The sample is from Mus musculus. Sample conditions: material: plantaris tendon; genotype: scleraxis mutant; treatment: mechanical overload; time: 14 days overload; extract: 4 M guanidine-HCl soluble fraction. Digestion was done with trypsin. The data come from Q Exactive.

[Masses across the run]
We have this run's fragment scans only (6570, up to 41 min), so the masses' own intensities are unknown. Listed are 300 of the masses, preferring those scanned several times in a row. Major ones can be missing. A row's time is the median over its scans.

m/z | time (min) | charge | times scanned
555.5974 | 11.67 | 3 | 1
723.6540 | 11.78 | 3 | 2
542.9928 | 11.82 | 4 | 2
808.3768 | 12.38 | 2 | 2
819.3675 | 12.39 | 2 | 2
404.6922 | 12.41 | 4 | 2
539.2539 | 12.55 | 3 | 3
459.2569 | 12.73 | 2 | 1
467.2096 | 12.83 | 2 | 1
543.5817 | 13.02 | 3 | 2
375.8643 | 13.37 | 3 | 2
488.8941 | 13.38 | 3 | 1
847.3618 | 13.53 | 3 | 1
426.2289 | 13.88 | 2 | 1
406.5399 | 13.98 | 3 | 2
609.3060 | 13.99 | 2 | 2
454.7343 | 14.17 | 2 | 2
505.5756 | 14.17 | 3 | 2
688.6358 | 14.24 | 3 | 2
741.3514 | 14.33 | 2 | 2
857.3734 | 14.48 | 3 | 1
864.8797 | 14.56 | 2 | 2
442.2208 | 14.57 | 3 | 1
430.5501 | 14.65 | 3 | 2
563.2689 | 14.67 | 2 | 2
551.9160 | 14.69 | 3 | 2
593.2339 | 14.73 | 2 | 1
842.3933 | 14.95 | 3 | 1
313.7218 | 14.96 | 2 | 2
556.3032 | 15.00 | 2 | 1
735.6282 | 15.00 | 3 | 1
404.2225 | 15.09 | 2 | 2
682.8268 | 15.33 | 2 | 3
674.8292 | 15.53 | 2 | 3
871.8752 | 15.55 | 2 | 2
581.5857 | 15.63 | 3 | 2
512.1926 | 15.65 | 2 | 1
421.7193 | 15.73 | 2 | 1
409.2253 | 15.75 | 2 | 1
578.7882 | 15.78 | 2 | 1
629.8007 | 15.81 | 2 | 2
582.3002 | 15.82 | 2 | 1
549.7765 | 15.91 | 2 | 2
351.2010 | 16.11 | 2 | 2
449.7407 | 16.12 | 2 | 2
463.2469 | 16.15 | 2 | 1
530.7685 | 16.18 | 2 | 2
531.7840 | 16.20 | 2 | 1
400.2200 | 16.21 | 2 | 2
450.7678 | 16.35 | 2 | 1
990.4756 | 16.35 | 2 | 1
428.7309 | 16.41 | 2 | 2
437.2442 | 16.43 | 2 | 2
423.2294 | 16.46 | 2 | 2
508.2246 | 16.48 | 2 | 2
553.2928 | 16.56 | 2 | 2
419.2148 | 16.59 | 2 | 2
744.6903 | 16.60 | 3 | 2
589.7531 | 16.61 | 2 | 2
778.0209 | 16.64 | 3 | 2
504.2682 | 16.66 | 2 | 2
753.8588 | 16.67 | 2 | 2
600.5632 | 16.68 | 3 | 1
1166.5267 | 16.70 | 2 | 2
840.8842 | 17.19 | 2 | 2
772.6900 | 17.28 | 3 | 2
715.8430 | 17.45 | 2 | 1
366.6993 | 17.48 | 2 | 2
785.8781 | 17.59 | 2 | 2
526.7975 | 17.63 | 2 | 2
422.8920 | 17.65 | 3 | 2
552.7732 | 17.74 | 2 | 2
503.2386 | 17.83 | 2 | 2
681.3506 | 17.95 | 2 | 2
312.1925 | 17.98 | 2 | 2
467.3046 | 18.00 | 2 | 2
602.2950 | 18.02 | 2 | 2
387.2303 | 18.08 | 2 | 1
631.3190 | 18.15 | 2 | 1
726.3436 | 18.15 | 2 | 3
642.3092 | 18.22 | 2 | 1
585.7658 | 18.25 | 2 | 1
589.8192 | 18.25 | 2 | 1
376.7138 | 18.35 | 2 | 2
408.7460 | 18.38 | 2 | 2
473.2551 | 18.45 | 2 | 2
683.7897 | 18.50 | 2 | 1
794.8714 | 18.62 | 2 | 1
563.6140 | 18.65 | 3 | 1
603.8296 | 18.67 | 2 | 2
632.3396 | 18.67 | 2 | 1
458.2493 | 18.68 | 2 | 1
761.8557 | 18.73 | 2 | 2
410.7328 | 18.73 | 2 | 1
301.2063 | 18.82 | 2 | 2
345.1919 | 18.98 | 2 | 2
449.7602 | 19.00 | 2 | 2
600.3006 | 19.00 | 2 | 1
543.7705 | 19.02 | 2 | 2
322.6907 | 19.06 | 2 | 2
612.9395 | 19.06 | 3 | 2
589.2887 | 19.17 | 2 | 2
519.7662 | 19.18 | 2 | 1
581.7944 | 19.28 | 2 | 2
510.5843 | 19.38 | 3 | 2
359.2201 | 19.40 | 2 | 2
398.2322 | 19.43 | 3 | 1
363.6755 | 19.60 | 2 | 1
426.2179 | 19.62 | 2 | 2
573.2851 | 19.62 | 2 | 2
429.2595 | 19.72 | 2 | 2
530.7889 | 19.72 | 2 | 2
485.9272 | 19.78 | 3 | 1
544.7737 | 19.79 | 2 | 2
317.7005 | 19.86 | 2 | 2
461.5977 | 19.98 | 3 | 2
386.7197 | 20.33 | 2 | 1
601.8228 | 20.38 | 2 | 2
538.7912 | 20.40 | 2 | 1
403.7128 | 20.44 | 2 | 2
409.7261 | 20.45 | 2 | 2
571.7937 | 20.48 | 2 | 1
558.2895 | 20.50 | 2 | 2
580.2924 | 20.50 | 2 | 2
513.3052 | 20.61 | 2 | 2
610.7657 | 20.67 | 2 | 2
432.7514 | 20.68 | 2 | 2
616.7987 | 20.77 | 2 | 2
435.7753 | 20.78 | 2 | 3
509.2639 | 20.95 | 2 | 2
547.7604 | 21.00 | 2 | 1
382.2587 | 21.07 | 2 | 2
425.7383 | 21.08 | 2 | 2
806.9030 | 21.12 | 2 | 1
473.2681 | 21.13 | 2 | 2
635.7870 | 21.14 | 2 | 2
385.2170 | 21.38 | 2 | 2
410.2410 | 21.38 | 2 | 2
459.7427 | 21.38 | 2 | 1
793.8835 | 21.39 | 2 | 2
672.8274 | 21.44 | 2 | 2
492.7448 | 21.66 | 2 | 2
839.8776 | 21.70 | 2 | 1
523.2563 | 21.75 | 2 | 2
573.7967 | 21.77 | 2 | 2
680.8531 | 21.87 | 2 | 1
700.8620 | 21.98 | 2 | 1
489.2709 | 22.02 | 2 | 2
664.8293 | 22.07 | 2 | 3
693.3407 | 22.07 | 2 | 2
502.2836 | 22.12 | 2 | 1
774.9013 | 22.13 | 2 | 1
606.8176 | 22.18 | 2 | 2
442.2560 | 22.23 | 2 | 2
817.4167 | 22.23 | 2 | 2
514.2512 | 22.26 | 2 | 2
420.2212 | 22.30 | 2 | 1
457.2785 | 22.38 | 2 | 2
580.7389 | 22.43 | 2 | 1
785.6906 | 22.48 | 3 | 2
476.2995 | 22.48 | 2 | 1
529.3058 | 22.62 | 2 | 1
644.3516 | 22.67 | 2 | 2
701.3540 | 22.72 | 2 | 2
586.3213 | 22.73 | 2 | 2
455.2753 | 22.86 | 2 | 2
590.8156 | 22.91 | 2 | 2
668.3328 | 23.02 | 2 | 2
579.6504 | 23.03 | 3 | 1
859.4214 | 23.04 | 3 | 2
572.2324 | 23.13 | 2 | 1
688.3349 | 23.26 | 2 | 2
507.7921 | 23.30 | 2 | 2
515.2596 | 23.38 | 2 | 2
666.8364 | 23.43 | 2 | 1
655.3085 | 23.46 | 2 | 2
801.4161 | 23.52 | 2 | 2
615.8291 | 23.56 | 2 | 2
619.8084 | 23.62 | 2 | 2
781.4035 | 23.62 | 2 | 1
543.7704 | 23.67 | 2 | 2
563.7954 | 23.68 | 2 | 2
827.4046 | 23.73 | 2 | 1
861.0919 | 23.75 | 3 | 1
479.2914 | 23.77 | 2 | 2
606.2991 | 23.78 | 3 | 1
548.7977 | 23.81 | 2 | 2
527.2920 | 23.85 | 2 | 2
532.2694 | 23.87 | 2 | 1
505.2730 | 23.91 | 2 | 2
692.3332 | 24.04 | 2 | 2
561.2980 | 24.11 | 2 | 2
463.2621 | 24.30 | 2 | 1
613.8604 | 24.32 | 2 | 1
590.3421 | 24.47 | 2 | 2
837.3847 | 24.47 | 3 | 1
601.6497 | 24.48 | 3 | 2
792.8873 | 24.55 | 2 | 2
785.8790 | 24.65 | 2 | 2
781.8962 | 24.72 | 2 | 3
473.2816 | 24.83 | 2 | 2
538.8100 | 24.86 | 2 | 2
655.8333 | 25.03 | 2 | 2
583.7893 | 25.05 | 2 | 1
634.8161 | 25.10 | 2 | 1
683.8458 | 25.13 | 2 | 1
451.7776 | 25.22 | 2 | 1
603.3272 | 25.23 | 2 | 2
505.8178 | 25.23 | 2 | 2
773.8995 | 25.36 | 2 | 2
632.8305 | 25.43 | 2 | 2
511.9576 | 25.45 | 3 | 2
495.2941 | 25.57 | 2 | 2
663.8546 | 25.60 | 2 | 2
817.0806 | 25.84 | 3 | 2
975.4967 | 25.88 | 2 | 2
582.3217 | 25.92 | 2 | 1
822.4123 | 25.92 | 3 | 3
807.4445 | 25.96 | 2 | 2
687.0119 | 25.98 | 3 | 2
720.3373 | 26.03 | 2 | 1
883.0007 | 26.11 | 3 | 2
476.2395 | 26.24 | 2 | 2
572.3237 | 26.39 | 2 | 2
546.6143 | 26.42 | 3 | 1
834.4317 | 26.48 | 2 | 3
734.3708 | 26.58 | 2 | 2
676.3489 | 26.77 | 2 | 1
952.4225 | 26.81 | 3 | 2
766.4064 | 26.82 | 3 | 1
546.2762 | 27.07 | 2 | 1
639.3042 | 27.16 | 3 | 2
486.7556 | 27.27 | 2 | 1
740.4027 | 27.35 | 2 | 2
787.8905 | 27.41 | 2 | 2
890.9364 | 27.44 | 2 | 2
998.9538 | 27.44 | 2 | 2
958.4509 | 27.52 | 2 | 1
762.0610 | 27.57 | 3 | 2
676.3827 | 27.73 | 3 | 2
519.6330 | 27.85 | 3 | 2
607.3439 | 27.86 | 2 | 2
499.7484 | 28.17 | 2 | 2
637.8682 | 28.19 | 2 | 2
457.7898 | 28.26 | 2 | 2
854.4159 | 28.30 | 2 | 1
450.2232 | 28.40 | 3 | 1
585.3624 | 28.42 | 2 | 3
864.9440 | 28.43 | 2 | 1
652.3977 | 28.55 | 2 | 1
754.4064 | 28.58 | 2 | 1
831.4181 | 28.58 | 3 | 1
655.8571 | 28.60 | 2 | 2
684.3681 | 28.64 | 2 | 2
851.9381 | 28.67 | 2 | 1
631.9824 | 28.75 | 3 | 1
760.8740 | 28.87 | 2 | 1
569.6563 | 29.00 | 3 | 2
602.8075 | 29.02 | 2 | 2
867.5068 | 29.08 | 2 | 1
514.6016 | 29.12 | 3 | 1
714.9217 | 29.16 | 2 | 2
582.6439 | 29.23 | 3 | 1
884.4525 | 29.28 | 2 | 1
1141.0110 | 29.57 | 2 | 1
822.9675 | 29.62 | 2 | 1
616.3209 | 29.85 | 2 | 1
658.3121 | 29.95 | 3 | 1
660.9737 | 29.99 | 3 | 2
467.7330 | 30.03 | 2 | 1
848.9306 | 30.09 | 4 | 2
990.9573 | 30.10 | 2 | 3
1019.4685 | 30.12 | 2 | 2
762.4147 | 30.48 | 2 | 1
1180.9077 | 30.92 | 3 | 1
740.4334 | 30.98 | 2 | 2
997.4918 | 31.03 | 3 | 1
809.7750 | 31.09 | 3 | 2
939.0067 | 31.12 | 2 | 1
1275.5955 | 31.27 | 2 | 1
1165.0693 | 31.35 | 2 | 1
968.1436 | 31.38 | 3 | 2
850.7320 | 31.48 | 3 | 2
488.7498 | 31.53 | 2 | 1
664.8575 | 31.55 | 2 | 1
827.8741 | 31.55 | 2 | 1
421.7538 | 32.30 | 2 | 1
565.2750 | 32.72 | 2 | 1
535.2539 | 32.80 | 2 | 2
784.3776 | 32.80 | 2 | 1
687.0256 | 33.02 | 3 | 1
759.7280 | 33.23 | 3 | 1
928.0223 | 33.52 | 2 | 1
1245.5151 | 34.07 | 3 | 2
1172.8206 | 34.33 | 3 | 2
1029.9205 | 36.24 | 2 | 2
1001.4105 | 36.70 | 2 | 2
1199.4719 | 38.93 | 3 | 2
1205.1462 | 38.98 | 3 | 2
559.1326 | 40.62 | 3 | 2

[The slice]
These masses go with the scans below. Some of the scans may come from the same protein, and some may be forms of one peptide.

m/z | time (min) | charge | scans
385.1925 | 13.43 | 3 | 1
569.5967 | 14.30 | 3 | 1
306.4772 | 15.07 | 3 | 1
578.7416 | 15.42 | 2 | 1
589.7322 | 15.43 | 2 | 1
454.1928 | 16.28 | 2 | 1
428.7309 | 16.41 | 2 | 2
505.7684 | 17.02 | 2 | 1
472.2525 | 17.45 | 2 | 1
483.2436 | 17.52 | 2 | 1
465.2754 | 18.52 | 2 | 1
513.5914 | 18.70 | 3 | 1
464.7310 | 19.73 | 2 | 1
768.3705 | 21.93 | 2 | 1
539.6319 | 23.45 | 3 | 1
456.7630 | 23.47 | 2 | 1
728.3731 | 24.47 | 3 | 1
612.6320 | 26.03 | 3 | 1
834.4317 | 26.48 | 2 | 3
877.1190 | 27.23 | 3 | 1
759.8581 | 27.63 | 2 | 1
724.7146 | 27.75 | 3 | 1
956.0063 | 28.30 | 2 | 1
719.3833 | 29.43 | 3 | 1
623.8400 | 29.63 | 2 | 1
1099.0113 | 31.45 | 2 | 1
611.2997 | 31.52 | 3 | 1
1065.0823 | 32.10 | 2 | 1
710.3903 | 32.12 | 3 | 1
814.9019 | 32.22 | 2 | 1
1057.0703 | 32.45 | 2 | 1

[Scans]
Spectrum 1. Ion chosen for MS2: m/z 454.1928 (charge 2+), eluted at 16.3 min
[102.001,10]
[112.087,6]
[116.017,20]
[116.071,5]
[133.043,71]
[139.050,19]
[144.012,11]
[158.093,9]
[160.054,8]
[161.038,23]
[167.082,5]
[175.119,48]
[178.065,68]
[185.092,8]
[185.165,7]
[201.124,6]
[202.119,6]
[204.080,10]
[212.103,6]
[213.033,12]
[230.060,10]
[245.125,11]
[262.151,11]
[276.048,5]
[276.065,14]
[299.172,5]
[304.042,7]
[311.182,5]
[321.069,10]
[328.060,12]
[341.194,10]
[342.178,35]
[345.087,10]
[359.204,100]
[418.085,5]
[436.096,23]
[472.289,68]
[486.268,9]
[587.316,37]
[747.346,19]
Matched peaks: 175.12: y(1) +R; 262.15: y(2) +S; 359.20: y(3) +P; 472.29: y(4) +I; 587.32: y(5) +D; 747.35: y(6) +C(cam); 321.07: b(2) +C(cam)C(cam); 436.10: b(3) +D; 158.09: y(1)-NH3; 245.13: y(2)-NH3; 341.19: y(3)-H2O; 342.18: y(3)-NH3; 418.09: b(3)-H2O; 133.04: a(1); 167.08: int. PS-H2O; 185.09: int. PS; 276.07: int. C(cam)D; 112.09: imm. R-NH3
Leading candidate: C(cam)C(cam)DIPSR
Confidence: 0.99

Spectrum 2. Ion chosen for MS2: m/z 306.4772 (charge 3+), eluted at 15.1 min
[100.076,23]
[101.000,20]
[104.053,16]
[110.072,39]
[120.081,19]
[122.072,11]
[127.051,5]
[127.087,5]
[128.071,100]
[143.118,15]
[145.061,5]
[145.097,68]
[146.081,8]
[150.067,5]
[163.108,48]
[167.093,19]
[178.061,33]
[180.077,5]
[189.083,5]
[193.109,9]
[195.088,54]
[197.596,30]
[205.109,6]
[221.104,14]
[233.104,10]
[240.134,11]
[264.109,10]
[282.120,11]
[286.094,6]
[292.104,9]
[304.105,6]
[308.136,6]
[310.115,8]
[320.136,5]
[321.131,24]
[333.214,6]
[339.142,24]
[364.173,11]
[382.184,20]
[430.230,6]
Matched peaks: 195.09: b(2) +GH; 282.12: b(3) +S; 339.14: b(4) +G; 264.11: b(3)-H2O; 321.13: b(4)-H2O; 292.10: b(6)-H2O²⁺; 167.09: a(2); 104.05: imm. M; 110.07: imm. H
Leading candidate: GHSGM(ox)DGLK
Confidence: 0.85

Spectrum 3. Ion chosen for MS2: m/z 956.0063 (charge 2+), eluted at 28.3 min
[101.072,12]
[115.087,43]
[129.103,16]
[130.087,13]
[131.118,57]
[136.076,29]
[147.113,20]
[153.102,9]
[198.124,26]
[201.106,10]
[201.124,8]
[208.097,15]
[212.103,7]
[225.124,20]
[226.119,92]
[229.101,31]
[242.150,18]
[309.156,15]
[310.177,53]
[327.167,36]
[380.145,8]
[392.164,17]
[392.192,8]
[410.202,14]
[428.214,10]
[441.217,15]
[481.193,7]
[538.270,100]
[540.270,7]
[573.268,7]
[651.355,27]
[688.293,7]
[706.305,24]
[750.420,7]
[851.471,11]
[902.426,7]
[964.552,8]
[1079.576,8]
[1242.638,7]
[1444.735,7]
Matched peaks: 147.11: y(1) +K; 310.18: y(2) +Y; 441.22: y(3) +M; 538.27: y(4) +P; 651.36: y(5) +L; 750.42: y(6) +V; 851.47: y(7) +T; 964.55: y(8) +I; 1079.58: y(9) +D; 1242.64: y(10) +Y; 1444.74: y(12) +TT; 242.15: b(2) +LQ; 129.10: y(1)-H2O; 130.09: y(1)-NH3; 225.12: b(2)-NH3; 198.12: int. QP-CO; 201.11: int. PM-CO; 201.12: int. TV; 226.12: int. QP; 229.10: int. PM; 309.16: int. PQT-H2O; 327.17: int. PQT; 380.15: int. TYD; 392.16: int. PMY; 428.21: int. PQTT; 481.19: int. TTYD; 706.31: int. PQTTYD; 101.07: imm. Q; 136.08: imm. Y
Leading candidate: LQPQTTYDITVLPMYK
Confidence: 0.99

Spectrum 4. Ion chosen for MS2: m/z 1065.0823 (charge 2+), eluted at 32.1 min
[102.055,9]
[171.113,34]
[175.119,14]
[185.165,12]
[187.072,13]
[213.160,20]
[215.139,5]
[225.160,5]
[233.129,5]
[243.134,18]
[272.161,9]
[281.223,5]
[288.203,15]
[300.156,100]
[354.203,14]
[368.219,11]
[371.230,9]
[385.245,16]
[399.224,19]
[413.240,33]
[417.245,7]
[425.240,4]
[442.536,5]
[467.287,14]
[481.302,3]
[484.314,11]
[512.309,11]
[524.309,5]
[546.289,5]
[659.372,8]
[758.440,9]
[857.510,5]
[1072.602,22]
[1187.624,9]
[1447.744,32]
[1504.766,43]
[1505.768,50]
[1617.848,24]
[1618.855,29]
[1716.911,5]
Matched peaks: 175.12: y(1) +R; 288.20: y(2) +L; 417.25: y(3) +E; 546.29: y(4) +E; 659.37: y(5) +L; 758.44: y(6) +V; 857.51: y(7) +V; 1072.60: y(9) +NT; 1187.62: y(10) +D; 1447.74: y(12) +PY; 1504.77: y(13) +G; 1617.85: y(14) +L; 1716.91: y(15) +V; 171.11: b(2) +LG; 300.16: b(3) +E; 413.24: b(4) +L; 512.31: b(5) +V; 272.16: a(3); 385.25: a(4); 484.31: a(5); 185.17: int. LV-CO; 187.07: int. GE; 213.16: int. LV; 215.14: int. EL-CO; 243.13: int. EL; 399.22: int. GELV; 102.06: imm. E; 1505.77: y(13) iso1; 1618.86: y(14) iso1
Leading candidate: LGELVLGPYDNTVVLEELR
Confidence: 0.99

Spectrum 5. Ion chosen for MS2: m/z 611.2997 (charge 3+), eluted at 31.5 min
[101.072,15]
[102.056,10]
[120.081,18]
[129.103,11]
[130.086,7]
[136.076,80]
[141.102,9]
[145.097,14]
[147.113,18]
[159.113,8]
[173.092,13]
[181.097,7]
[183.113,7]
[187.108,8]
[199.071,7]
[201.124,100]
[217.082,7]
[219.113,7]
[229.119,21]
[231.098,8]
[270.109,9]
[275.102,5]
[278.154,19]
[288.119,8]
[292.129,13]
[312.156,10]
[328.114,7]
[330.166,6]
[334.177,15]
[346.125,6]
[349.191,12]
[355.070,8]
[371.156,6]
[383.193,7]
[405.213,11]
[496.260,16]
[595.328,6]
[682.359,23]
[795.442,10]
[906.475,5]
Matched peaks: 147.11: y(1) +K; 278.15: y(2) +M; 349.19: y(3) +A; 496.26: y(4) +F; 595.33: y(5) +V; 682.36: y(6) +S; 795.44: y(7) +I; 229.12: b(2) +DL; 330.17: b(3) +T; 129.10: y(1)-H2O; 130.09: y(1)-NH3; 906.48: y(8)-NH3; 312.16: b(3)-H2O; 383.19: b(4)-H2O; 201.12: a(2); 145.10: int. TA-CO; 159.11: int. SV-CO; 173.09: int. TA; 187.11: int. SV; 199.07: int. DT-H2O; 217.08: int. DT; 219.11: int. FA; 231.10: int. TE; 270.11: int. TAD-H2O; 288.12: int. TAD; 292.13: int. YQ; 328.11: int. DTE-H2O; 334.18: int. SVF; 346.13: int. DTE; 405.21: int. YQI; 101.07: imm. Q; 102.06: imm. E; 120.08: imm. F; 136.08: imm. Y
Leading candidate: DLTADTEYQISVFAMK
Confidence: 0.99

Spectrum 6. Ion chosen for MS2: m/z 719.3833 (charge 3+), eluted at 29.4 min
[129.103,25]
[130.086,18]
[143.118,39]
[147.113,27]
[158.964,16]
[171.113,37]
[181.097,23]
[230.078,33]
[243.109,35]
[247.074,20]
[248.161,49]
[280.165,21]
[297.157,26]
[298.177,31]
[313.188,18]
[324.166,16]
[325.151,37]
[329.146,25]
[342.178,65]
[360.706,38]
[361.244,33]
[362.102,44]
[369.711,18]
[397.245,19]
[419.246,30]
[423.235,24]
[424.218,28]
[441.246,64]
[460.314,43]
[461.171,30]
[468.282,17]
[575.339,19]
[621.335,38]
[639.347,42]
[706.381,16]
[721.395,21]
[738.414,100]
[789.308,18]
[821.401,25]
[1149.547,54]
Matched peaks: 147.11: y(1) +K; 248.16: y(2) +T; 361.24: y(3) +L; 460.31: y(4) +V; 575.34: y(5) +D; 706.38: y(6) +M; 821.40: y(7) +D; 1149.55: y(11); 243.11: b(2) +QN; 342.18: b(3) +V; 441.25: b(4) +V; 639.35: b(6) +PT; 738.41: b(7) +V; 129.10: y(1)-H2O; 130.09: y(1)-NH3; 324.17: b(3)-H2O; 325.15: b(3)-NH3; 423.24: b(4)-H2O; 424.22: b(4)-NH3; 621.34: b(6)-H2O; 721.40: b(7)-NH3; 143.12: int. VA-CO; 171.11: int. VA; 230.08: int. GGD; 247.07: int. DM; 280.17: int. VPT-H2O; 298.18: int. VPT; 313.19: int. NVV; 329.15: int. VGGD; 362.10: int. DMD; 397.25: int. VVPT; 461.17: int. DVDM; 468.28: int. PTVVA
Leading candidate: QNVVPTVVAVGGDVDMDVLTK
Confidence: 0.99

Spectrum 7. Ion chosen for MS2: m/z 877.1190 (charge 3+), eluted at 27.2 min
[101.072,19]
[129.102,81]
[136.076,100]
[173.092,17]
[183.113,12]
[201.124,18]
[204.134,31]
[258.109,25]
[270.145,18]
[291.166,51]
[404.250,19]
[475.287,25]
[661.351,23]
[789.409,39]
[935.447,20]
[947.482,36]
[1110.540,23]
Matched peaks: 204.13: y(2) +GK; 291.17: y(3) +S; 404.25: y(4) +L; 475.29: y(5) +A; 661.35: y(7) +GE; 789.41: y(9) +GA; 947.48: y(11) +AS; 1110.54: y(12) +Y; 935.45: b(8); 129.10: y(1)-H2O; 173.09: int. TA; 183.11: int. LS-H2O; 201.12: int. LS; 258.11: int. AGE; 101.07: imm. Q; 136.08: imm. Y
Leading candidate: LKEGTQYDLSVTALYASGAGEALSGK
Confidence: 0.90

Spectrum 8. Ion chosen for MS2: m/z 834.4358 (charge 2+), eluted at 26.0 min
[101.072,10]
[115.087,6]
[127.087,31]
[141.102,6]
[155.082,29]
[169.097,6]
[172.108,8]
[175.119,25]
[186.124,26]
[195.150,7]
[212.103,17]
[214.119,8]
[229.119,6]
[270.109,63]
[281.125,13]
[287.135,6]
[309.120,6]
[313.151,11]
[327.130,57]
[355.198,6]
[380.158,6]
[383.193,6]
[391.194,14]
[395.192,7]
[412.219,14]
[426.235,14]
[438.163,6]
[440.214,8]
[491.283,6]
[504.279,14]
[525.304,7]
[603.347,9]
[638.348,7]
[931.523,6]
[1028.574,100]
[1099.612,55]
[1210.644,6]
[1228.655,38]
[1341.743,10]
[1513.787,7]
Matched peaks: 175.12: y(1) +R; 391.19: y(3) +SE; 504.28: y(4) +I; 603.35: y(5) +V; 931.52: y(8) +TNL; 1028.57: y(9) +P; 1099.61: y(10) +A; 1228.66: y(11) +E; 1341.74: y(12) +L; 1513.79: y(14) +GD; 155.08: b(2) +GP; 212.10: b(3) +G; 327.13: b(4) +D; 440.21: b(5) +L; 287.14: y(2)-NH3; 1210.64: y(11)-H2O; 309.12: b(4)-H2O; 127.09: a(2); 412.22: a(5); 141.10: int. AP-CO; 169.10: int. AP; 229.12: int. DL; 270.11: int. PGD; 313.15: int. PTN; 383.19: int. PGDL; 426.24: int. PTNL; 525.30: int. PTNLV
Leading candidate: GPGDLEAPTNLVISER
Confidence: 0.99

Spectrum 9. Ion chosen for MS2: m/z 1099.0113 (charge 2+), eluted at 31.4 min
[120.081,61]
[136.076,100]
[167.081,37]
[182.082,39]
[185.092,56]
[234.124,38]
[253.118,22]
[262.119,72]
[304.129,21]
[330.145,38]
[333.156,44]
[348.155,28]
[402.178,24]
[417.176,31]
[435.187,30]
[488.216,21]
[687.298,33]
Matched peaks: 182.08: y(1) +Y; 253.12: y(2) +A; 687.30: y(6); 262.12: b(2) +NF; 333.16: b(3) +A; 402.18: b(4)-H2O; 234.12: a(2); 167.08: int. PS-H2O; 185.09: int. PS; 330.15: int. PSY-H2O; 348.16: int. PSY; 435.19: int. PSYS; 120.08: imm. F; 136.08: imm. Y
Leading candidate: NFASVQGVSLESGSFPSYSAY
Confidence: 0.90

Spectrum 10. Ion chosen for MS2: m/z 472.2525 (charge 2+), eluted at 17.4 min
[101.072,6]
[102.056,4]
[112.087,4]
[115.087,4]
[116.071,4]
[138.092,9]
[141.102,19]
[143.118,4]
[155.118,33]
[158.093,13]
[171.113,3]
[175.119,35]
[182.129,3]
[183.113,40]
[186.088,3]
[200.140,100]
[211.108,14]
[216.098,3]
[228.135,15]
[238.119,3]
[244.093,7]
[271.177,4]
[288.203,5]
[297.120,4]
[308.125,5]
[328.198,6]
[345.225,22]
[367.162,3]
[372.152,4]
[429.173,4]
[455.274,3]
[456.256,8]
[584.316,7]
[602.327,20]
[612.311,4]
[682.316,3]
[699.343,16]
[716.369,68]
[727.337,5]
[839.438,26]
Matched peaks: 175.12: y(1) +R; 288.20: y(2) +L; 345.23: y(3) +G; 602.33: y(5) +EQ; 716.37: y(6) +N; 228.14: b(2) +NL; 158.09: y(1)-NH3; 271.18: y(2)-NH3; 328.20: y(3)-NH3; 455.27: y(4)-H2O; 456.26: y(4)-NH3; 584.32: y(5)-H2O; 699.34: y(6)-NH3; 211.11: b(2)-NH3; 200.14: a(2); 143.12: int. GL-CO; 171.11: int. GL; 186.09: int. QG; 216.10: int. NE-CO; 244.09: int. NE; 372.15: int. NEQ; 429.17: int. NEQG; 101.07: imm. Q; 102.06: imm. E; 112.09: imm. R-NH3
Leading candidate: NLNEQGLR
Confidence: 0.99

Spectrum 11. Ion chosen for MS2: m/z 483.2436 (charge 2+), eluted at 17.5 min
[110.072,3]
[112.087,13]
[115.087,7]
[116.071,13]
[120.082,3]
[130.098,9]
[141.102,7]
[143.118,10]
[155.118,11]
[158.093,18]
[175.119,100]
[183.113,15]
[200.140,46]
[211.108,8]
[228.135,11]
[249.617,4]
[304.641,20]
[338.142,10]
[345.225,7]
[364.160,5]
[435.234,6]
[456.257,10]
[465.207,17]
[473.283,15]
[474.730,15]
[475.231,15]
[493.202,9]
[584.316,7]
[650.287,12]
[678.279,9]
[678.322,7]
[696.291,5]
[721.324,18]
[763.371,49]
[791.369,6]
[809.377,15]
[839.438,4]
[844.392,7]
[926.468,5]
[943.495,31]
Relative to scan 10, the neutral mass is about 21.98 Da heavier. The peaks in common include scan 10's b(2), y(1) and y(3).
Matched peaks: 175.12: y(1) +R; 345.23: y(3) +GL; 473.28: y(4) +Q; 228.14: b(2) +NL; 493.20: b(4) +NE(na); 678.28: b(6) +QG; 791.37: b(7) +L; 158.09: y(1)-NH3; 456.26: y(4)-NH3; 721.32: y(6)-NH3; 211.11: b(2)-NH3; 200.14: a(2); 465.21: a(4); 650.29: a(6); 763.37: a(7); 474.73: parent-NH3²⁺; 112.09: imm. R-NH3; 475.23: parent-NH3²⁺ iso1
Leading candidate: NLNEQGLR with a sodium ion in place of a proton (+21.982 Da) (unlocalised)
Confidence: 0.90

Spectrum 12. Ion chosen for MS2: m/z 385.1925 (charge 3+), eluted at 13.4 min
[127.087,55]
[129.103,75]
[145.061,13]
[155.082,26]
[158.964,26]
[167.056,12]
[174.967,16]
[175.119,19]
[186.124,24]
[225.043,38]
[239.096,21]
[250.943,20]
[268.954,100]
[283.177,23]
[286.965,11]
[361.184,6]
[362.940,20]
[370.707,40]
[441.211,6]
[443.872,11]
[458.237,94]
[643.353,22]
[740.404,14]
Matched peaks: 175.12: y(1) +R; 361.18: y(3) +GE; 458.24: y(4) +P; 643.35: y(6) +GK; 740.40: y(7) +P; 370.71: y(7)²⁺; 155.08: b(2) +GP; 441.21: y(4)-NH3; 127.09: a(2); 145.06: int. SG; 186.12: int. GK; 283.18: int. PGK
Leading candidate: GPSGDPGKPGER
Confidence: 0.99

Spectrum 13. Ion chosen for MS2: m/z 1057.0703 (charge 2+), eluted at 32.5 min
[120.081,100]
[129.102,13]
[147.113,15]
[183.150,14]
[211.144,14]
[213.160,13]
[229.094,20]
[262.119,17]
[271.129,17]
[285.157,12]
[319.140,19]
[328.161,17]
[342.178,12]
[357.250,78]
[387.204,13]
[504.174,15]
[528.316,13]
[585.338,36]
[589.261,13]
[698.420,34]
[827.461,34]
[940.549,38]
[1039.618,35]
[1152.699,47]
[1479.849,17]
Matched peaks: 147.11: y(1) +K; 357.25: y(3) +PL; 528.32: y(5) +GN; 585.34: y(6) +G; 698.42: y(7) +L; 827.46: y(8) +E; 940.55: y(9) +I; 1039.62: y(10) +V; 1152.70: y(11) +L; 1479.85: y(14) +NNV; 129.10: y(1)-H2O; 504.17: b(5)-NH3; 183.15: int. PL-CO; 211.14: int. PL; 213.16: int. VL; 229.09: int. NN; 262.12: int. FN; 285.16: int. NGL; 319.14: int. FNG; 328.16: int. NNV; 342.18: int. LNN; 120.08: imm. F
Leading candidate: SDFNGLNNVLVIELGGNPLK
Confidence: 0.99

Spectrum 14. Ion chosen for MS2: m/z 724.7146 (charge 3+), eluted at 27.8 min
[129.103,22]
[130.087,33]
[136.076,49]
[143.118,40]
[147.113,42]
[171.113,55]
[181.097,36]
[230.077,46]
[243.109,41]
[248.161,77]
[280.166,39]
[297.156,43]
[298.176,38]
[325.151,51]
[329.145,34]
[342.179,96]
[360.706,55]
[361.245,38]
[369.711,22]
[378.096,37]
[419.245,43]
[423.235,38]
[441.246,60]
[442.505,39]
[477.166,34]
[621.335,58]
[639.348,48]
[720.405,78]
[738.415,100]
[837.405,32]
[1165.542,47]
Relative to scan 6, the neutral mass is about 15.99 Da heavier. Shared peaks include scan 6's b(2), b(3), b(4), b(6), b(7), y(1), y(2) and y(3). Shifted by that mass: scan 6's y(7) to 837.41, y(11) to 1165.54.
Matched peaks: 147.11: y(1) +K; 248.16: y(2) +T; 361.25: y(3) +L; 837.41: y(7); 1165.54: y(11); 243.11: b(2) +QN; 342.18: b(3) +V; 441.25: b(4) +V; 639.35: b(6) +PT; 738.42: b(7) +V; 129.10: y(1)-H2O; 130.09: y(1)-NH3; 325.15: b(3)-NH3; 423.24: b(4)-H2O; 621.34: b(6)-H2O; 720.41: b(7)-H2O; 143.12: int. VA-CO; 171.11: int. VA; 230.08: int. GGD; 280.17: int. VPT-H2O; 298.18: int. VPT; 329.15: int. VGGD; 378.10: int. DM(ox)D; 477.17: int. DVDM(ox)
Leading candidate: QNVVPTVVAVGGDVDM(ox)DVLTK
Confidence: 0.99

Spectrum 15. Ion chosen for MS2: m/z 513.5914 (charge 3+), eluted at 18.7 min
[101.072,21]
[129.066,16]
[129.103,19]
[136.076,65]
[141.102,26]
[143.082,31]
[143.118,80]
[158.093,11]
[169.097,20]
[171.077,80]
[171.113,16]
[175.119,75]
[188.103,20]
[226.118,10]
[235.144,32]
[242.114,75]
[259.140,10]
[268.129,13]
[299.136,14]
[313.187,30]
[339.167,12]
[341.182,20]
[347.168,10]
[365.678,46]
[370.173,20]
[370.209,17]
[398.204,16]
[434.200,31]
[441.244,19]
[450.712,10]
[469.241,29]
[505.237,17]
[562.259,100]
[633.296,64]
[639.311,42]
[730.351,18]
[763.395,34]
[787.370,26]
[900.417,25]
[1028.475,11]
Matched peaks: 175.12: y(1) +R; 347.17: y(3) +GD; 434.20: y(4) +S; 505.24: y(5) +A; 562.26: y(6) +G; 633.30: y(7) +A; 730.35: y(8) +P; 365.68: y(8)²⁺; 787.37: y(9) +G; 900.42: y(10) +P(ox); 450.71: y(10)²⁺; 1028.48: y(12) +GA; 171.11: b(2) +GI; 341.18: b(4) +P(ox)G; 158.09: y(1)-NH3; 143.12: a(2); 313.19: a(4); 101.07: int. GA-CO; 129.07: int. GA; 141.10: int. PA-CO; 143.08: int. P(ox)G-CO; 169.10: int. PA; 171.08: int. P(ox)G; 226.12: int. GPA; 242.11: int. P(ox)GA; 268.13: int. P(ox)GP; 299.14: int. GAP(ox)G; 339.17: int. AP(ox)GP; 398.20: int. P(ox)GAVG; 469.24: int. P(ox)GAVGA
Leading candidate: GIP(ox)GAVGAP(ox)GPAGASGDR
Confidence: 0.70

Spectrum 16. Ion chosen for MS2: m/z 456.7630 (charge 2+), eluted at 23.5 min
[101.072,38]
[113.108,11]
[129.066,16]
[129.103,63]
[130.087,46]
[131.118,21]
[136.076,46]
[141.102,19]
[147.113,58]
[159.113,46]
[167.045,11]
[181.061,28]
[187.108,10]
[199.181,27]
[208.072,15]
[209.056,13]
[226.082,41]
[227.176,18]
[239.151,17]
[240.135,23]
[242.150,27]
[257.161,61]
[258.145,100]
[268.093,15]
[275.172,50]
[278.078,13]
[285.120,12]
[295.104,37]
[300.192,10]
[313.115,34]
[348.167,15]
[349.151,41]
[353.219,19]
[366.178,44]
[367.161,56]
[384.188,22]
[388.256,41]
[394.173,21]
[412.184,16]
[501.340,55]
Matched peaks: 147.11: y(1) +K; 275.17: y(2) +Q; 388.26: y(3) +L; 501.34: y(4) +L; 226.08: b(2) +(pyro)-QN; 313.12: b(3) +S; 412.18: b(4) +V; 129.10: y(1)-H2O; 130.09: y(1)-NH3; 257.16: y(2)-H2O; 258.15: y(2)-NH3; 208.07: b(2)-H2O; 209.06: b(2)-NH3; 295.10: b(3)-H2O; 394.17: b(4)-H2O; 285.12: a(3); 384.19: a(4); 159.11: int. SV-CO; 187.11: int. SV; 199.18: int. LL-CO; 227.18: int. LL; 242.15: int. LQ; 300.19: int. SVL; 101.07: imm. Q
Leading candidate: (pyro)-QNSVLLQK
Confidence: 0.99

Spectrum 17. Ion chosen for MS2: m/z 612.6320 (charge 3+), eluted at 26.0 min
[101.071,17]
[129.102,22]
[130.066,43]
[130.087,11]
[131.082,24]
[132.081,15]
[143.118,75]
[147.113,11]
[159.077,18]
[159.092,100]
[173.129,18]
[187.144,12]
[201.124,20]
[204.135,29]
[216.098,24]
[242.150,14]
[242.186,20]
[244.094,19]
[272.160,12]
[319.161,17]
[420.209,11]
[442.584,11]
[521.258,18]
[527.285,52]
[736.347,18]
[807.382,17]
Matched peaks: 147.11: y(1) +K; 204.14: y(2) +G; 319.16: y(3) +D; 420.21: y(4) +T; 521.26: y(5) +T; 736.35: y(7) +SQ; 807.38: y(8) +A; 159.08: b(2) +SA; 272.16: b(3) +L; 129.10: y(1)-H2O; 130.09: y(1)-NH3; 131.08: a(2); 173.13: int. SI-CO; 201.12: int. SI; 216.10: int. QS; 242.15: int. LQ; 244.09: int. NE; 101.07: imm. Q; 159.09: imm. W
Leading candidate: SALQSINEWASQTTDGK
Confidence: 0.99

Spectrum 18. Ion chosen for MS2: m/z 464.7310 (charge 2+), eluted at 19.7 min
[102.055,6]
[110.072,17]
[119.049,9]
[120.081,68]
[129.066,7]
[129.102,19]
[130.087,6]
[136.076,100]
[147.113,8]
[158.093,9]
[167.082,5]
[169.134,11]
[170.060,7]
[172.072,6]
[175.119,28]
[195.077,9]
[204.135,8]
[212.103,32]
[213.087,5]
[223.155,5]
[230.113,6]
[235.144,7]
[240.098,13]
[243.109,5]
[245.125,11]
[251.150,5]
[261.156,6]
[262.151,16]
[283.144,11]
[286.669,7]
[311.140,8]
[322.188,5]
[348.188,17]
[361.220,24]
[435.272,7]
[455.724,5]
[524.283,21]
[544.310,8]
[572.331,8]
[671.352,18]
Matched peaks: 175.12: y(1) +R; 262.15: y(2) +S; 361.22: y(3) +V; 524.28: y(4) +Y; 671.35: y(5) +F; 158.09: y(1)-NH3; 245.13: y(2)-NH3; 240.10: b(2)-H2O; 230.11: a(2); 455.72: parent-H2O²⁺; 283.14: int. FY-CO; 311.14: int. FY; 102.06: imm. E; 120.08: imm. F; 136.08: imm. Y
Leading candidate: QEFYVSR
Confidence: 0.99

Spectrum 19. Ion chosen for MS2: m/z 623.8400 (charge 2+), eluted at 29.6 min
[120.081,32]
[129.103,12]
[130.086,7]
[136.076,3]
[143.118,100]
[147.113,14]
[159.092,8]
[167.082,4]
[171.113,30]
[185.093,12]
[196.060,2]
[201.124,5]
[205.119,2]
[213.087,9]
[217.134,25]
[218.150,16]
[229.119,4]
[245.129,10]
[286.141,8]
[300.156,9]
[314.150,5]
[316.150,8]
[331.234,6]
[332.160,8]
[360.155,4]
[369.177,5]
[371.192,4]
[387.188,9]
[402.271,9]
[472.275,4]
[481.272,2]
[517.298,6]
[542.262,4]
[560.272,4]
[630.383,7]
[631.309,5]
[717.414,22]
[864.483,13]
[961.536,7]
Matched peaks: 147.11: y(1) +K; 218.15: y(2) +A; 331.23: y(3) +L; 402.27: y(4) +A; 517.30: y(5) +D; 630.38: y(6) +L; 717.41: y(7) +S; 864.48: y(8) +F; 961.54: y(9) +P; 481.27: y(9)²⁺; 171.11: b(2) +GI; 286.14: b(3) +D; 129.10: y(1)-H2O; 130.09: y(1)-NH3; 201.12: y(2)-NH3; 143.12: a(2); 185.09: int. DP-CO; 213.09: int. DP; 217.13: int. PF-CO; 229.12: int. ID; 245.13: int. PF; 300.16: int. LDA; 314.15: int. PFS-H2O; 316.15: int. SLD; 332.16: int. PFS; 360.16: int. DPF; 371.19: int. DALA; 387.19: int. SLDA; 560.27: int. PFSLD; 631.31: int. PFSLDA; 120.08: imm. F
Leading candidate: GIDPFSLDALAK
Confidence: 0.99

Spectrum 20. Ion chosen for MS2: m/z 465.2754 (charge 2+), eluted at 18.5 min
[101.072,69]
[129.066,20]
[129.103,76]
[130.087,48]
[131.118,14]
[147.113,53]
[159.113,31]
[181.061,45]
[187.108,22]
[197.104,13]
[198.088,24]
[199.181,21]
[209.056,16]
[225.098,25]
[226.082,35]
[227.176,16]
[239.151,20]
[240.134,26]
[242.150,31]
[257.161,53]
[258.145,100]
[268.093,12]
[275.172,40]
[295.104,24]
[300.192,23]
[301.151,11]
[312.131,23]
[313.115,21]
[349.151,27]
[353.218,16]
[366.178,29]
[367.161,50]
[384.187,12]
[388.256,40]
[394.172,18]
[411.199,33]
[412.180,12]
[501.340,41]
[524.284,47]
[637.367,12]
Against scan 16, this peptide measures about 17.02 Da heavier. Recurring here: that scan's y(1), y(2), y(3) and y(4).
Matched peaks: 147.11: y(1) +K; 275.17: y(2) +Q; 388.26: y(3) +L; 501.34: y(4) +L; 129.10: y(1)-H2O; 130.09: y(1)-NH3; 257.16: y(2)-H2O; 258.15: y(2)-NH3; 225.10: b(2)-H2O; 226.08: b(2)-NH3; 312.13: b(3)-H2O; 313.12: b(3)-NH3; 411.20: b(4)-H2O; 412.18: b(4)-NH3; 524.28: b(5)-H2O; 637.37: b(6)-H2O; 101.07: a(1); 159.11: int. SV-CO; 187.11: int. SV; 199.18: int. LL-CO; 227.18: int. LL; 242.15: int. LQ; 300.19: int. SVL; 301.15: int. NSV
Leading candidate: QNSVLLQK
Confidence: 0.99

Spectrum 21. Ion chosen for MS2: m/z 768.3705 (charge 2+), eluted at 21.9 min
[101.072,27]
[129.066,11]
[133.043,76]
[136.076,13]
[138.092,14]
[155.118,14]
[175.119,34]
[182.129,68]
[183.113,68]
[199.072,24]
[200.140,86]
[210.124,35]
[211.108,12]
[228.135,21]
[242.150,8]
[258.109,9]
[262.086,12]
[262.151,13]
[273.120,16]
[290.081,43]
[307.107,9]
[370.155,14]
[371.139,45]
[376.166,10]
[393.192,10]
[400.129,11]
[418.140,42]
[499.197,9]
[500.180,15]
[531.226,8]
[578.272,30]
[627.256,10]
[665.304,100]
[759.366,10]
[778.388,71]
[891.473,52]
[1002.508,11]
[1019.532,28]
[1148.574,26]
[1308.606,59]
Matched peaks: 175.12: y(1) +R; 262.15: y(2) +S; 393.19: y(3) +M; 578.27: y(5) +GQ; 665.30: y(6) +S; 778.39: y(7) +I; 891.47: y(8) +L; 1019.53: y(9) +Q; 1148.57: y(10) +E; 1308.61: y(11) +C(cam); 228.14: b(2) +QV; 376.17: y(3)-NH3; 1002.51: y(9)-NH3; 210.12: b(2)-H2O; 211.11: b(2)-NH3; 370.16: b(3)-H2O; 371.14: b(3)-NH3; 499.20: b(4)-H2O; 500.18: b(4)-NH3; 627.26: b(5)-H2O; 101.07: a(1); 200.14: a(2); 759.37: parent-H2O²⁺; 242.15: int. QL; 258.11: int. EQ; 262.09: int. C(cam)E-CO; 273.12: int. SGQ; 290.08: int. C(cam)E; 400.13: int. C(cam)EQ-H2O; 418.14: int. C(cam)EQ; 531.23: int. C(cam)EQL; 133.04: imm. C(cam)
Leading candidate: QVC(cam)EQLISGQMSR
Confidence: 0.99

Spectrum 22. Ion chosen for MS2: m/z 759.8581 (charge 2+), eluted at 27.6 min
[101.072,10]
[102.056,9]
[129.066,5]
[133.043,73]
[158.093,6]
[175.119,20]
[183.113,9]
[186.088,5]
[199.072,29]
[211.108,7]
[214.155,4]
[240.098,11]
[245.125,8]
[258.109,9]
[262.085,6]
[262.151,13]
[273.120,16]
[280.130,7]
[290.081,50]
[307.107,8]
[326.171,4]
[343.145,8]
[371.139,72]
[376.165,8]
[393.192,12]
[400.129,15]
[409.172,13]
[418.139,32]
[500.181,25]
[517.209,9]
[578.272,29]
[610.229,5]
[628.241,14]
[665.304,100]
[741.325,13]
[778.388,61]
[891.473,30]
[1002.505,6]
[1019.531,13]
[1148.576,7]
Compared with scan 21, this peptide measures about 17.02 Da lighter. Shared peaks include scan 21's y(2), y(3), y(5), y(6), y(7), y(8), y(9) and y(10). Moved by the same mass: that scan's b(2) to 211.11.
Matched peaks: 175.12: y(1) +R; 262.15: y(2) +S; 393.19: y(3) +M; 578.27: y(5) +GQ; 665.30: y(6) +S; 778.39: y(7) +I; 891.47: y(8) +L; 1019.53: y(9) +Q; 1148.58: y(10) +E; 211.11: b(2) +(pyro)-QV; 371.14: b(3) +C(cam); 500.18: b(4) +E; 628.24: b(5) +Q; 741.33: b(6) +L; 158.09: y(1)-NH3; 245.13: y(2)-NH3; 376.17: y(3)-NH3; 1002.51: y(9)-NH3; 610.23: b(5)-H2O; 183.11: a(2); 343.15: a(3); 186.09: int. GQ; 240.10: int. EQ-H2O; 258.11: int. EQ; 262.09: int. C(cam)E-CO; 273.12: int. SGQ; 290.08: int. C(cam)E; 400.13: int. C(cam)EQ-H2O; 418.14: int. C(cam)EQ; 517.21: int. VC(cam)EQ; 101.07: imm. Q; 102.06: imm. E; 133.04: imm. C(cam)
Leading candidate: (pyro)-QVC(cam)EQLISGQMSR
Confidence: 0.99

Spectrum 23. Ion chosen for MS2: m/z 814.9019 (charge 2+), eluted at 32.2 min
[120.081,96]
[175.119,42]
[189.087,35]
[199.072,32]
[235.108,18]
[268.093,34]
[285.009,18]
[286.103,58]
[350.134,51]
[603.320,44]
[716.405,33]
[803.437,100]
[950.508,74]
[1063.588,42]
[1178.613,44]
Matched peaks: 175.12: y(1) +R; 603.32: y(5); 716.41: y(6) +I; 803.44: y(7) +S; 950.51: y(8) +F; 1063.59: y(9) +L; 1178.61: y(10) +D; 199.07: b(2)-H2O; 286.10: b(3)-H2O; 189.09: a(2); 235.11: int. SF; 350.13: int. SFD; 120.08: imm. F
Leading candidate: DTSFDLFSISNINR
Confidence: 0.99

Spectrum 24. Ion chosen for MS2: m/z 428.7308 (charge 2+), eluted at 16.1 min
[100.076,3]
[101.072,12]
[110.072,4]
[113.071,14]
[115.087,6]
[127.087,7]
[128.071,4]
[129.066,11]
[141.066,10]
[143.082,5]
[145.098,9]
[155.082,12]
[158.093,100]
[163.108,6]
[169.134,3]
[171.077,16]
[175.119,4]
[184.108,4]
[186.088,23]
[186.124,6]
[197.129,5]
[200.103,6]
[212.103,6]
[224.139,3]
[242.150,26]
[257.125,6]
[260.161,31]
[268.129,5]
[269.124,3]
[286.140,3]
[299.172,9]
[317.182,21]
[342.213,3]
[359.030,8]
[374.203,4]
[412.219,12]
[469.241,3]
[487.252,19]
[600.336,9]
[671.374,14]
Matched peaks: 487.25: y(5); 600.34: y(6) +L; 671.37: y(7) +A; 186.09: b(2) +QG; 257.13: b(3) +A; 186.12: y(2)-H2O; 412.22: y(4)-H2O; 469.24: y(5)-H2O; 101.07: a(1); 158.09: a(2); 127.09: int. PG-CO; 129.07: int. GA; 155.08: int. PG; 242.15: int. GAL; 299.17: int. GALG
Leading candidate: QGALGEPGK
Confidence: 0.40

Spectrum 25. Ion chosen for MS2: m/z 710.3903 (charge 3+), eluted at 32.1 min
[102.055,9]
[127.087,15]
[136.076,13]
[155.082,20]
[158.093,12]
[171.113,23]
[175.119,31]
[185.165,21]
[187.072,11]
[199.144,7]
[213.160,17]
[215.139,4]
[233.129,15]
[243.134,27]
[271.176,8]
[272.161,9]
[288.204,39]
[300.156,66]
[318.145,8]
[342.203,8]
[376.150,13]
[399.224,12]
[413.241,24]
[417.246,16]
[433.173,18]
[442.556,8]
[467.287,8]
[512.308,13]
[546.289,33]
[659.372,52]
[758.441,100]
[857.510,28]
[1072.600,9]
Same neutral mass as scan 4, in a different charge state and at about the same time. Recurring here: scan 4's y(1), y(2), y(3), y(4), y(5), y(6), y(7) and y(9).
Matched peaks: 175.12: y(1) +R; 288.20: y(2) +L; 417.25: y(3) +E; 546.29: y(4) +E; 659.37: y(5) +L; 758.44: y(6) +V; 857.51: y(7) +V; 1072.60: y(9) +NT; 171.11: b(2) +LG; 300.16: b(3) +E; 413.24: b(4) +L; 512.31: b(5) +V; 158.09: y(1)-NH3; 271.18: y(2)-NH3; 272.16: a(3); 127.09: int. GP-CO; 155.08: int. GP; 185.17: int. LV-CO; 187.07: int. GE; 199.14: int. VV; 213.16: int. LV; 215.14: int. EL-CO; 243.13: int. EL; 318.15: int. GPY; 342.20: int. ELV; 376.15: int. PYD; 399.22: int. GELV; 433.17: int. GPYD; 102.06: imm. E; 136.08: imm. Y
Leading candidate: LGELVLGPYDNTVVLEELR
Confidence: 0.99

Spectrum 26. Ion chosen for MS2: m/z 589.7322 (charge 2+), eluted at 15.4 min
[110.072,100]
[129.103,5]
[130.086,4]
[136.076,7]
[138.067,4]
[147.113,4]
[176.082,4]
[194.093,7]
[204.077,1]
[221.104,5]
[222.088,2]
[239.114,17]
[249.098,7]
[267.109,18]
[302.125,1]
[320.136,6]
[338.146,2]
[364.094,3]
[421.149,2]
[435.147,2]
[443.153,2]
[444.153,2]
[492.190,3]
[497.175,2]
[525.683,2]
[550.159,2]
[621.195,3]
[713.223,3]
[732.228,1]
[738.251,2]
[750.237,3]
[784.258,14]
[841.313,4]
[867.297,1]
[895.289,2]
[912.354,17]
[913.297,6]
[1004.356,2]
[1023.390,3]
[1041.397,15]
Matched peaks: 147.11: y(1) +K; 841.31: y(6); 912.35: y(7) +A; 1041.40: y(8) +E; 267.11: b(2) +HE; 338.15: b(3) +A; 435.15: b(7)²⁺; 129.10: y(1)-H2O; 130.09: y(1)-NH3; 1023.39: y(8)-H2O; 249.10: b(2)-H2O; 320.14: b(3)-H2O; 239.11: a(2); 443.15: int. AYGE(na); 110.07: imm. H; 136.08: imm. Y
Leading candidate: HEAYGEC(cam)YK and a sodium ion in place of a proton (+21.982 Da), position not fixed by the fragments
Confidence: 0.90

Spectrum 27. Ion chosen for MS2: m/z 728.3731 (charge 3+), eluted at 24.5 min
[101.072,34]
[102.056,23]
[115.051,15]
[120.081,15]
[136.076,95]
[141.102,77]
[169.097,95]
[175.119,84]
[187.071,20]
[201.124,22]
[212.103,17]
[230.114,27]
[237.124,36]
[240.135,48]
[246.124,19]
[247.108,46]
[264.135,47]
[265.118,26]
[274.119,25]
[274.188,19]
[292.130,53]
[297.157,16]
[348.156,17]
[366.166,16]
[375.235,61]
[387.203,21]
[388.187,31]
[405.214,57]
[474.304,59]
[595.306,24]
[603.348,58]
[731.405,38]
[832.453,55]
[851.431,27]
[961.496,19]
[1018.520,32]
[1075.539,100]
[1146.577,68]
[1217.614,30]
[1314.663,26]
Matched peaks: 175.12: y(1) +R; 274.19: y(2) +V; 375.24: y(3) +T; 474.30: y(4) +V; 603.35: y(5) +E; 731.41: y(6) +Q; 832.45: y(7) +T; 961.50: y(8) +E; 1018.52: y(9) +G; 1075.54: y(10) +G; 1146.58: y(11) +A; 1217.61: y(12) +A; 1314.66: y(13) +P; 292.13: b(2) +QY; 405.21: b(3) +L; 274.12: b(2)-H2O; 387.20: b(3)-H2O; 388.19: b(3)-NH3; 851.43: b(7)-H2O; 101.07: a(1); 264.14: a(2); 115.05: int. GG; 141.10: int. PA-CO; 169.10: int. PA; 187.07: int. GE; 201.12: int. VT; 212.10: int. TQ-H2O; 230.11: int. TQ; 237.12: int. TY-CO; 240.14: int. PAA; 247.11: int. TY-H2O; 265.12: int. TY; 297.16: int. PAAG; 348.16: int. TYT-H2O; 366.17: int. TYT; 102.06: imm. E; 136.08: imm. Y
Leading candidate: QYLVTYTPAAGGETQEVTVR
Confidence: 0.99

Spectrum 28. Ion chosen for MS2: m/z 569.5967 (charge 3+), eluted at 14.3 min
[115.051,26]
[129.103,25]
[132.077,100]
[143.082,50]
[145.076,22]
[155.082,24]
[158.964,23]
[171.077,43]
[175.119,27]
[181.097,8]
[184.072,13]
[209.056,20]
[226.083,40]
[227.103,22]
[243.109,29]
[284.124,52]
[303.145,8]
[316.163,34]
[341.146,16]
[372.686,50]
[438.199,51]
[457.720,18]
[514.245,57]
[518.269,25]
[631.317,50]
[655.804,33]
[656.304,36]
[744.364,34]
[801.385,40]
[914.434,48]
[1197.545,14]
Matched peaks: 175.12: y(1) +R; 518.27: y(6); 631.32: y(7) +P(ox); 316.16: y(7)²⁺; 744.36: y(8) +P(ox); 372.69: y(8)²⁺; 801.39: y(9) +G; 914.43: y(10) +P(ox); 457.72: y(10)²⁺; 514.25: y(11)²⁺ +P(ox); 1197.55: y(13) +P(ox)G; 243.11: b(2) +NQ; 226.08: b(2)-NH3; 143.08: int. P(ox)G-CO; 155.08: int. GP; 171.08: int. P(ox)G; 227.10: int. P(ox)P(ox); 284.12: int. P(ox)GP(ox); 341.15: int. GP(ox)P(ox)G; 438.20: int. P(ox)GPP(ox)G
Leading candidate: NQP(ox)GPP(ox)GP(ox)P(ox)GP(ox)P(ox)GSAGAR
Confidence: 0.45
Could also be: NQPGP(ox)P(ox)GP(ox)P(ox)GP(ox)P(ox)GSAGAR (0.25)
Same sequence; the site is what is uncertain.

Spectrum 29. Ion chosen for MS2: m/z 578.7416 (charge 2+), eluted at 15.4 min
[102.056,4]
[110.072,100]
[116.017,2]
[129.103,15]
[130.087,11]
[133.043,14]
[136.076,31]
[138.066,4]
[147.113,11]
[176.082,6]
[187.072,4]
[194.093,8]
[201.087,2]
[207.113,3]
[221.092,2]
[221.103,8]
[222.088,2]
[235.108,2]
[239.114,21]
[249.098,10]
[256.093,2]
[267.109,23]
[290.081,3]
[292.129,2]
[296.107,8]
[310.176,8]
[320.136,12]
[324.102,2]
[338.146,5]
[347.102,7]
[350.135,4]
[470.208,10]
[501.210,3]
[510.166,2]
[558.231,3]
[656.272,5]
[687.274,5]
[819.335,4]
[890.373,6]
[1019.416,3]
Relative to scan 26, the neutral mass is about 21.98 Da lighter. Recurring here: scan 26's b(2), b(3) and y(1). Moved by the same mass: scan 26's y(6) to 819.34, y(7) to 890.37, y(8) to 1019.42.
Matched peaks: 147.11: y(1) +K; 310.18: y(2) +Y; 470.21: y(3) +C(cam); 656.27: y(5) +GE; 819.34: y(6) +Y; 890.37: y(7) +A; 1019.42: y(8) +E; 267.11: b(2) +HE; 338.15: b(3) +A; 501.21: b(4) +Y; 558.23: b(5) +G; 687.27: b(6) +E; 129.10: y(1)-H2O; 130.09: y(1)-NH3; 249.10: b(2)-H2O; 320.14: b(3)-H2O; 239.11: a(2); 187.07: int. GE; 201.09: int. EA; 207.11: int. AY-CO; 221.09: int. YG; 235.11: int. AY; 290.08: int. EC(cam); 292.13: int. AYG; 296.11: int. C(cam)Y-CO; 324.10: int. C(cam)Y; 347.10: int. GEC(cam); 350.14: int. YGE; 510.17: int. YGEC(cam); 102.06: imm. E; 110.07: imm. H; 133.04: imm. C(cam); 136.08: imm. Y
Leading candidate: HEAYGEC(cam)YK
Confidence: 0.99

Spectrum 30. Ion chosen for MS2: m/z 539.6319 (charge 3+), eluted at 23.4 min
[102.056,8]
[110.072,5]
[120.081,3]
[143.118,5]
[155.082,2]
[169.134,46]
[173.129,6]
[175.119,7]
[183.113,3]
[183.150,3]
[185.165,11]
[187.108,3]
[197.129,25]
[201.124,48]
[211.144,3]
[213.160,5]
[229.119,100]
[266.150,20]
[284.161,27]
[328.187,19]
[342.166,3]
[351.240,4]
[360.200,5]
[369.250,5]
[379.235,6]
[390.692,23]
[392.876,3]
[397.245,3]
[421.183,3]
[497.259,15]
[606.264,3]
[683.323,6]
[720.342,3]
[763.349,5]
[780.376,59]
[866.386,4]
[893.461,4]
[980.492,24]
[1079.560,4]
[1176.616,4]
Matched peaks: 175.12: y(1) +R; 360.20: y(3) +GQ; 497.26: y(4) +H; 683.32: y(6) +GE; 342.17: y(6)²⁺; 780.38: y(7) +P; 390.69: y(7)²⁺; 893.46: y(8) +L; 980.49: y(9) +S; 1079.56: y(10) +V; 1176.62: y(11) +P; 229.12: b(2) +VE; 328.19: b(3) +V; 763.35: y(7)-NH3; 201.12: a(2); 155.08: int. PG; 169.13: int. PV-CO; 183.15: int. LP-CO; 185.17: int. VL-CO; 187.11: int. VS; 197.13: int. PV; 211.14: int. LP; 213.16: int. VL; 266.15: int. PVS-H2O; 284.16: int. PVS; 397.25: int. LPVS; 421.18: int. PGEH; 606.26: int. PGEHGQ; 102.06: imm. E; 110.07: imm. H
Leading candidate: VEVLPVSLPGEHGQR
Confidence: 0.99

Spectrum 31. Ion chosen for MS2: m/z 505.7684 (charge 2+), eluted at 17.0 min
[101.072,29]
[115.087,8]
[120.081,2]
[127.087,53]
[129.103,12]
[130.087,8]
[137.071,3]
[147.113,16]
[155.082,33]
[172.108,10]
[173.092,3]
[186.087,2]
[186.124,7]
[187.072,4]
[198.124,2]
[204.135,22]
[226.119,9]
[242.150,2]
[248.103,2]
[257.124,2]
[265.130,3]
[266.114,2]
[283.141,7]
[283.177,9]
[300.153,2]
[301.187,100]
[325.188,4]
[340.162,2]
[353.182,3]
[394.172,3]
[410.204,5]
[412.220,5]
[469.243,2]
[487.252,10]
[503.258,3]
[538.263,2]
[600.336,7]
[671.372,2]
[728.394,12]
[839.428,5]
Matched peaks: 147.11: y(1) +K; 204.14: y(2) +G; 301.19: y(3) +P; 487.25: y(5) +GE; 600.34: y(6) +L; 671.37: y(7) +A; 728.39: y(8) +G; 155.08: b(2) +GP; 283.14: b(3) +Q; 340.16: b(4) +G; 129.10: y(1)-H2O; 130.09: y(1)-NH3; 186.12: y(2)-H2O; 283.18: y(3)-H2O; 412.22: y(4)-H2O; 469.24: y(5)-H2O; 839.43: y(9)-NH3; 137.07: b(2)-H2O; 265.13: b(3)-H2O; 266.11: b(3)-NH3; 394.17: b(5)-NH3; 127.09: a(2); 186.09: int. QG; 187.07: int. GE; 198.12: int. PQ-CO; 226.12: int. PQ; 242.15: int. GAL; 257.12: int. QGA; 300.15: int. LGE; 101.07: imm. Q
Leading candidate: GPQGALGEPGK
Confidence: 0.99

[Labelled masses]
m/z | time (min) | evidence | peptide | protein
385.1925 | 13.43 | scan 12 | GPSGDPGKPGER | Col1a2
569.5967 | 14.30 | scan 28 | NQP(ox)GPP(ox)GP(ox)P(ox)GP(ox)P(ox)GSAGAR (only a guess) | Col12a1, if the peptide is right
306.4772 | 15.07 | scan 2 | GHSGM(ox)DGLK | Col1a2
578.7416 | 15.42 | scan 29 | HEAYGEC(cam)YK | Col6a2
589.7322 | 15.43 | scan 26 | HEAYGEC(cam)YK + a sodium ion in place of a proton (+21.982 Da) (site open) | Col6a2
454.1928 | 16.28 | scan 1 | C(cam)C(cam)DIPSR | Col12a1
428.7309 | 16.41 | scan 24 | QGALGEPGK (only a guess) | Col6a2, if the peptide is right
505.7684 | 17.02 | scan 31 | GPQGALGEPGK | Col6a2
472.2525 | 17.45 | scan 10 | NLNEQGLR | Col6a2
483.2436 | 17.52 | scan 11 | NLNEQGLR + a sodium ion in place of a proton (+21.982 Da) (site open) | Col6a2
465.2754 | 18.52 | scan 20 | QNSVLLQK | Col12a1
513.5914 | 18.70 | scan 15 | GIP(ox)GAVGAP(ox)GPAGASGDR (uncertain) | Col1a2, if the peptide is right
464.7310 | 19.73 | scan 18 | QEFYVSR | Col12a1
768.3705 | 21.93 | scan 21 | QVC(cam)EQLISGQMSR | Col12a1
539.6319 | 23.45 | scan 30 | VEVLPVSLPGEHGQR | Fn1
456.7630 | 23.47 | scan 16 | (pyro)-QNSVLLQK | Col12a1
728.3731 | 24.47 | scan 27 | QYLVTYTPAAGGETQEVTVR | Col12a1
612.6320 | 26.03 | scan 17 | SALQSINEWASQTTDGK | Serpinh1
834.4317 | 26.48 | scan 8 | GPGDLEAPTNLVISER | Col12a1
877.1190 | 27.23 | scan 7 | LKEGTQYDLSVTALYASGAGEALSGK | Col12a1
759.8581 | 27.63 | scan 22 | (pyro)-QVC(cam)EQLISGQMSR | Col12a1
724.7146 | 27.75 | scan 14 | QNVVPTVVAVGGDVDM(ox)DVLTK | Col6a2
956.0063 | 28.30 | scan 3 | LQPQTTYDITVLPMYK | Col12a1
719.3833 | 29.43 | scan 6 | QNVVPTVVAVGGDVDMDVLTK | Col6a2
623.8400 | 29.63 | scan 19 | GIDPFSLDALAK | Cct6a
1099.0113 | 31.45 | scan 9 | NFASVQGVSLESGSFPSYSAY | Col12a1
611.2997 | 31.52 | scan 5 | DLTADTEYQISVFAMK | Col12a1
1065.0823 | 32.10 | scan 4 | LGELVLGPYDNTVVLEELR | Col12a1
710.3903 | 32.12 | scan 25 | LGELVLGPYDNTVVLEELR | Col12a1
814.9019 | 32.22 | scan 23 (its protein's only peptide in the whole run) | DTSFDLFSISNINR | Thbs2 (rests on one peptide)
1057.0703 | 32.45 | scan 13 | SDFNGLNNVLVIELGGNPLK | Dcn

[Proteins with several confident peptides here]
- Scans 1, 3, 4, 5, 7, 8, 9, 16, 18, 20, 21, 22, 25 and 27: 11 peptides of Collagen alpha-1(XII) chain (Col12a1, Q60847). These scans cover residues 393-408, 843-862, 873-898, 1055-1070, 1130-1148, 1381-1396, 1428-1434, 1807-1814, 2535-2555, 2722-2728 and 2912-2924 of its 3120 residues. Scan 28 may belong here too.
- Scans 2 and 12: 2 peptides of Collagen alpha-2(I) chain (Col1a2, Q01149). These scans cover residues 187-195 and 505-516 of its 1372 residues. Scan 15 may belong here too.
- Scans 6, 10, 11, 14, 26, 29 and 31: 4 peptides of Collagen alpha-2(VI) chain (Col6a2, Q02788). These scans cover residues 210-217, 255-263, 490-500 and 982-1002 of its 1034 residues. Scan 24 may belong here too.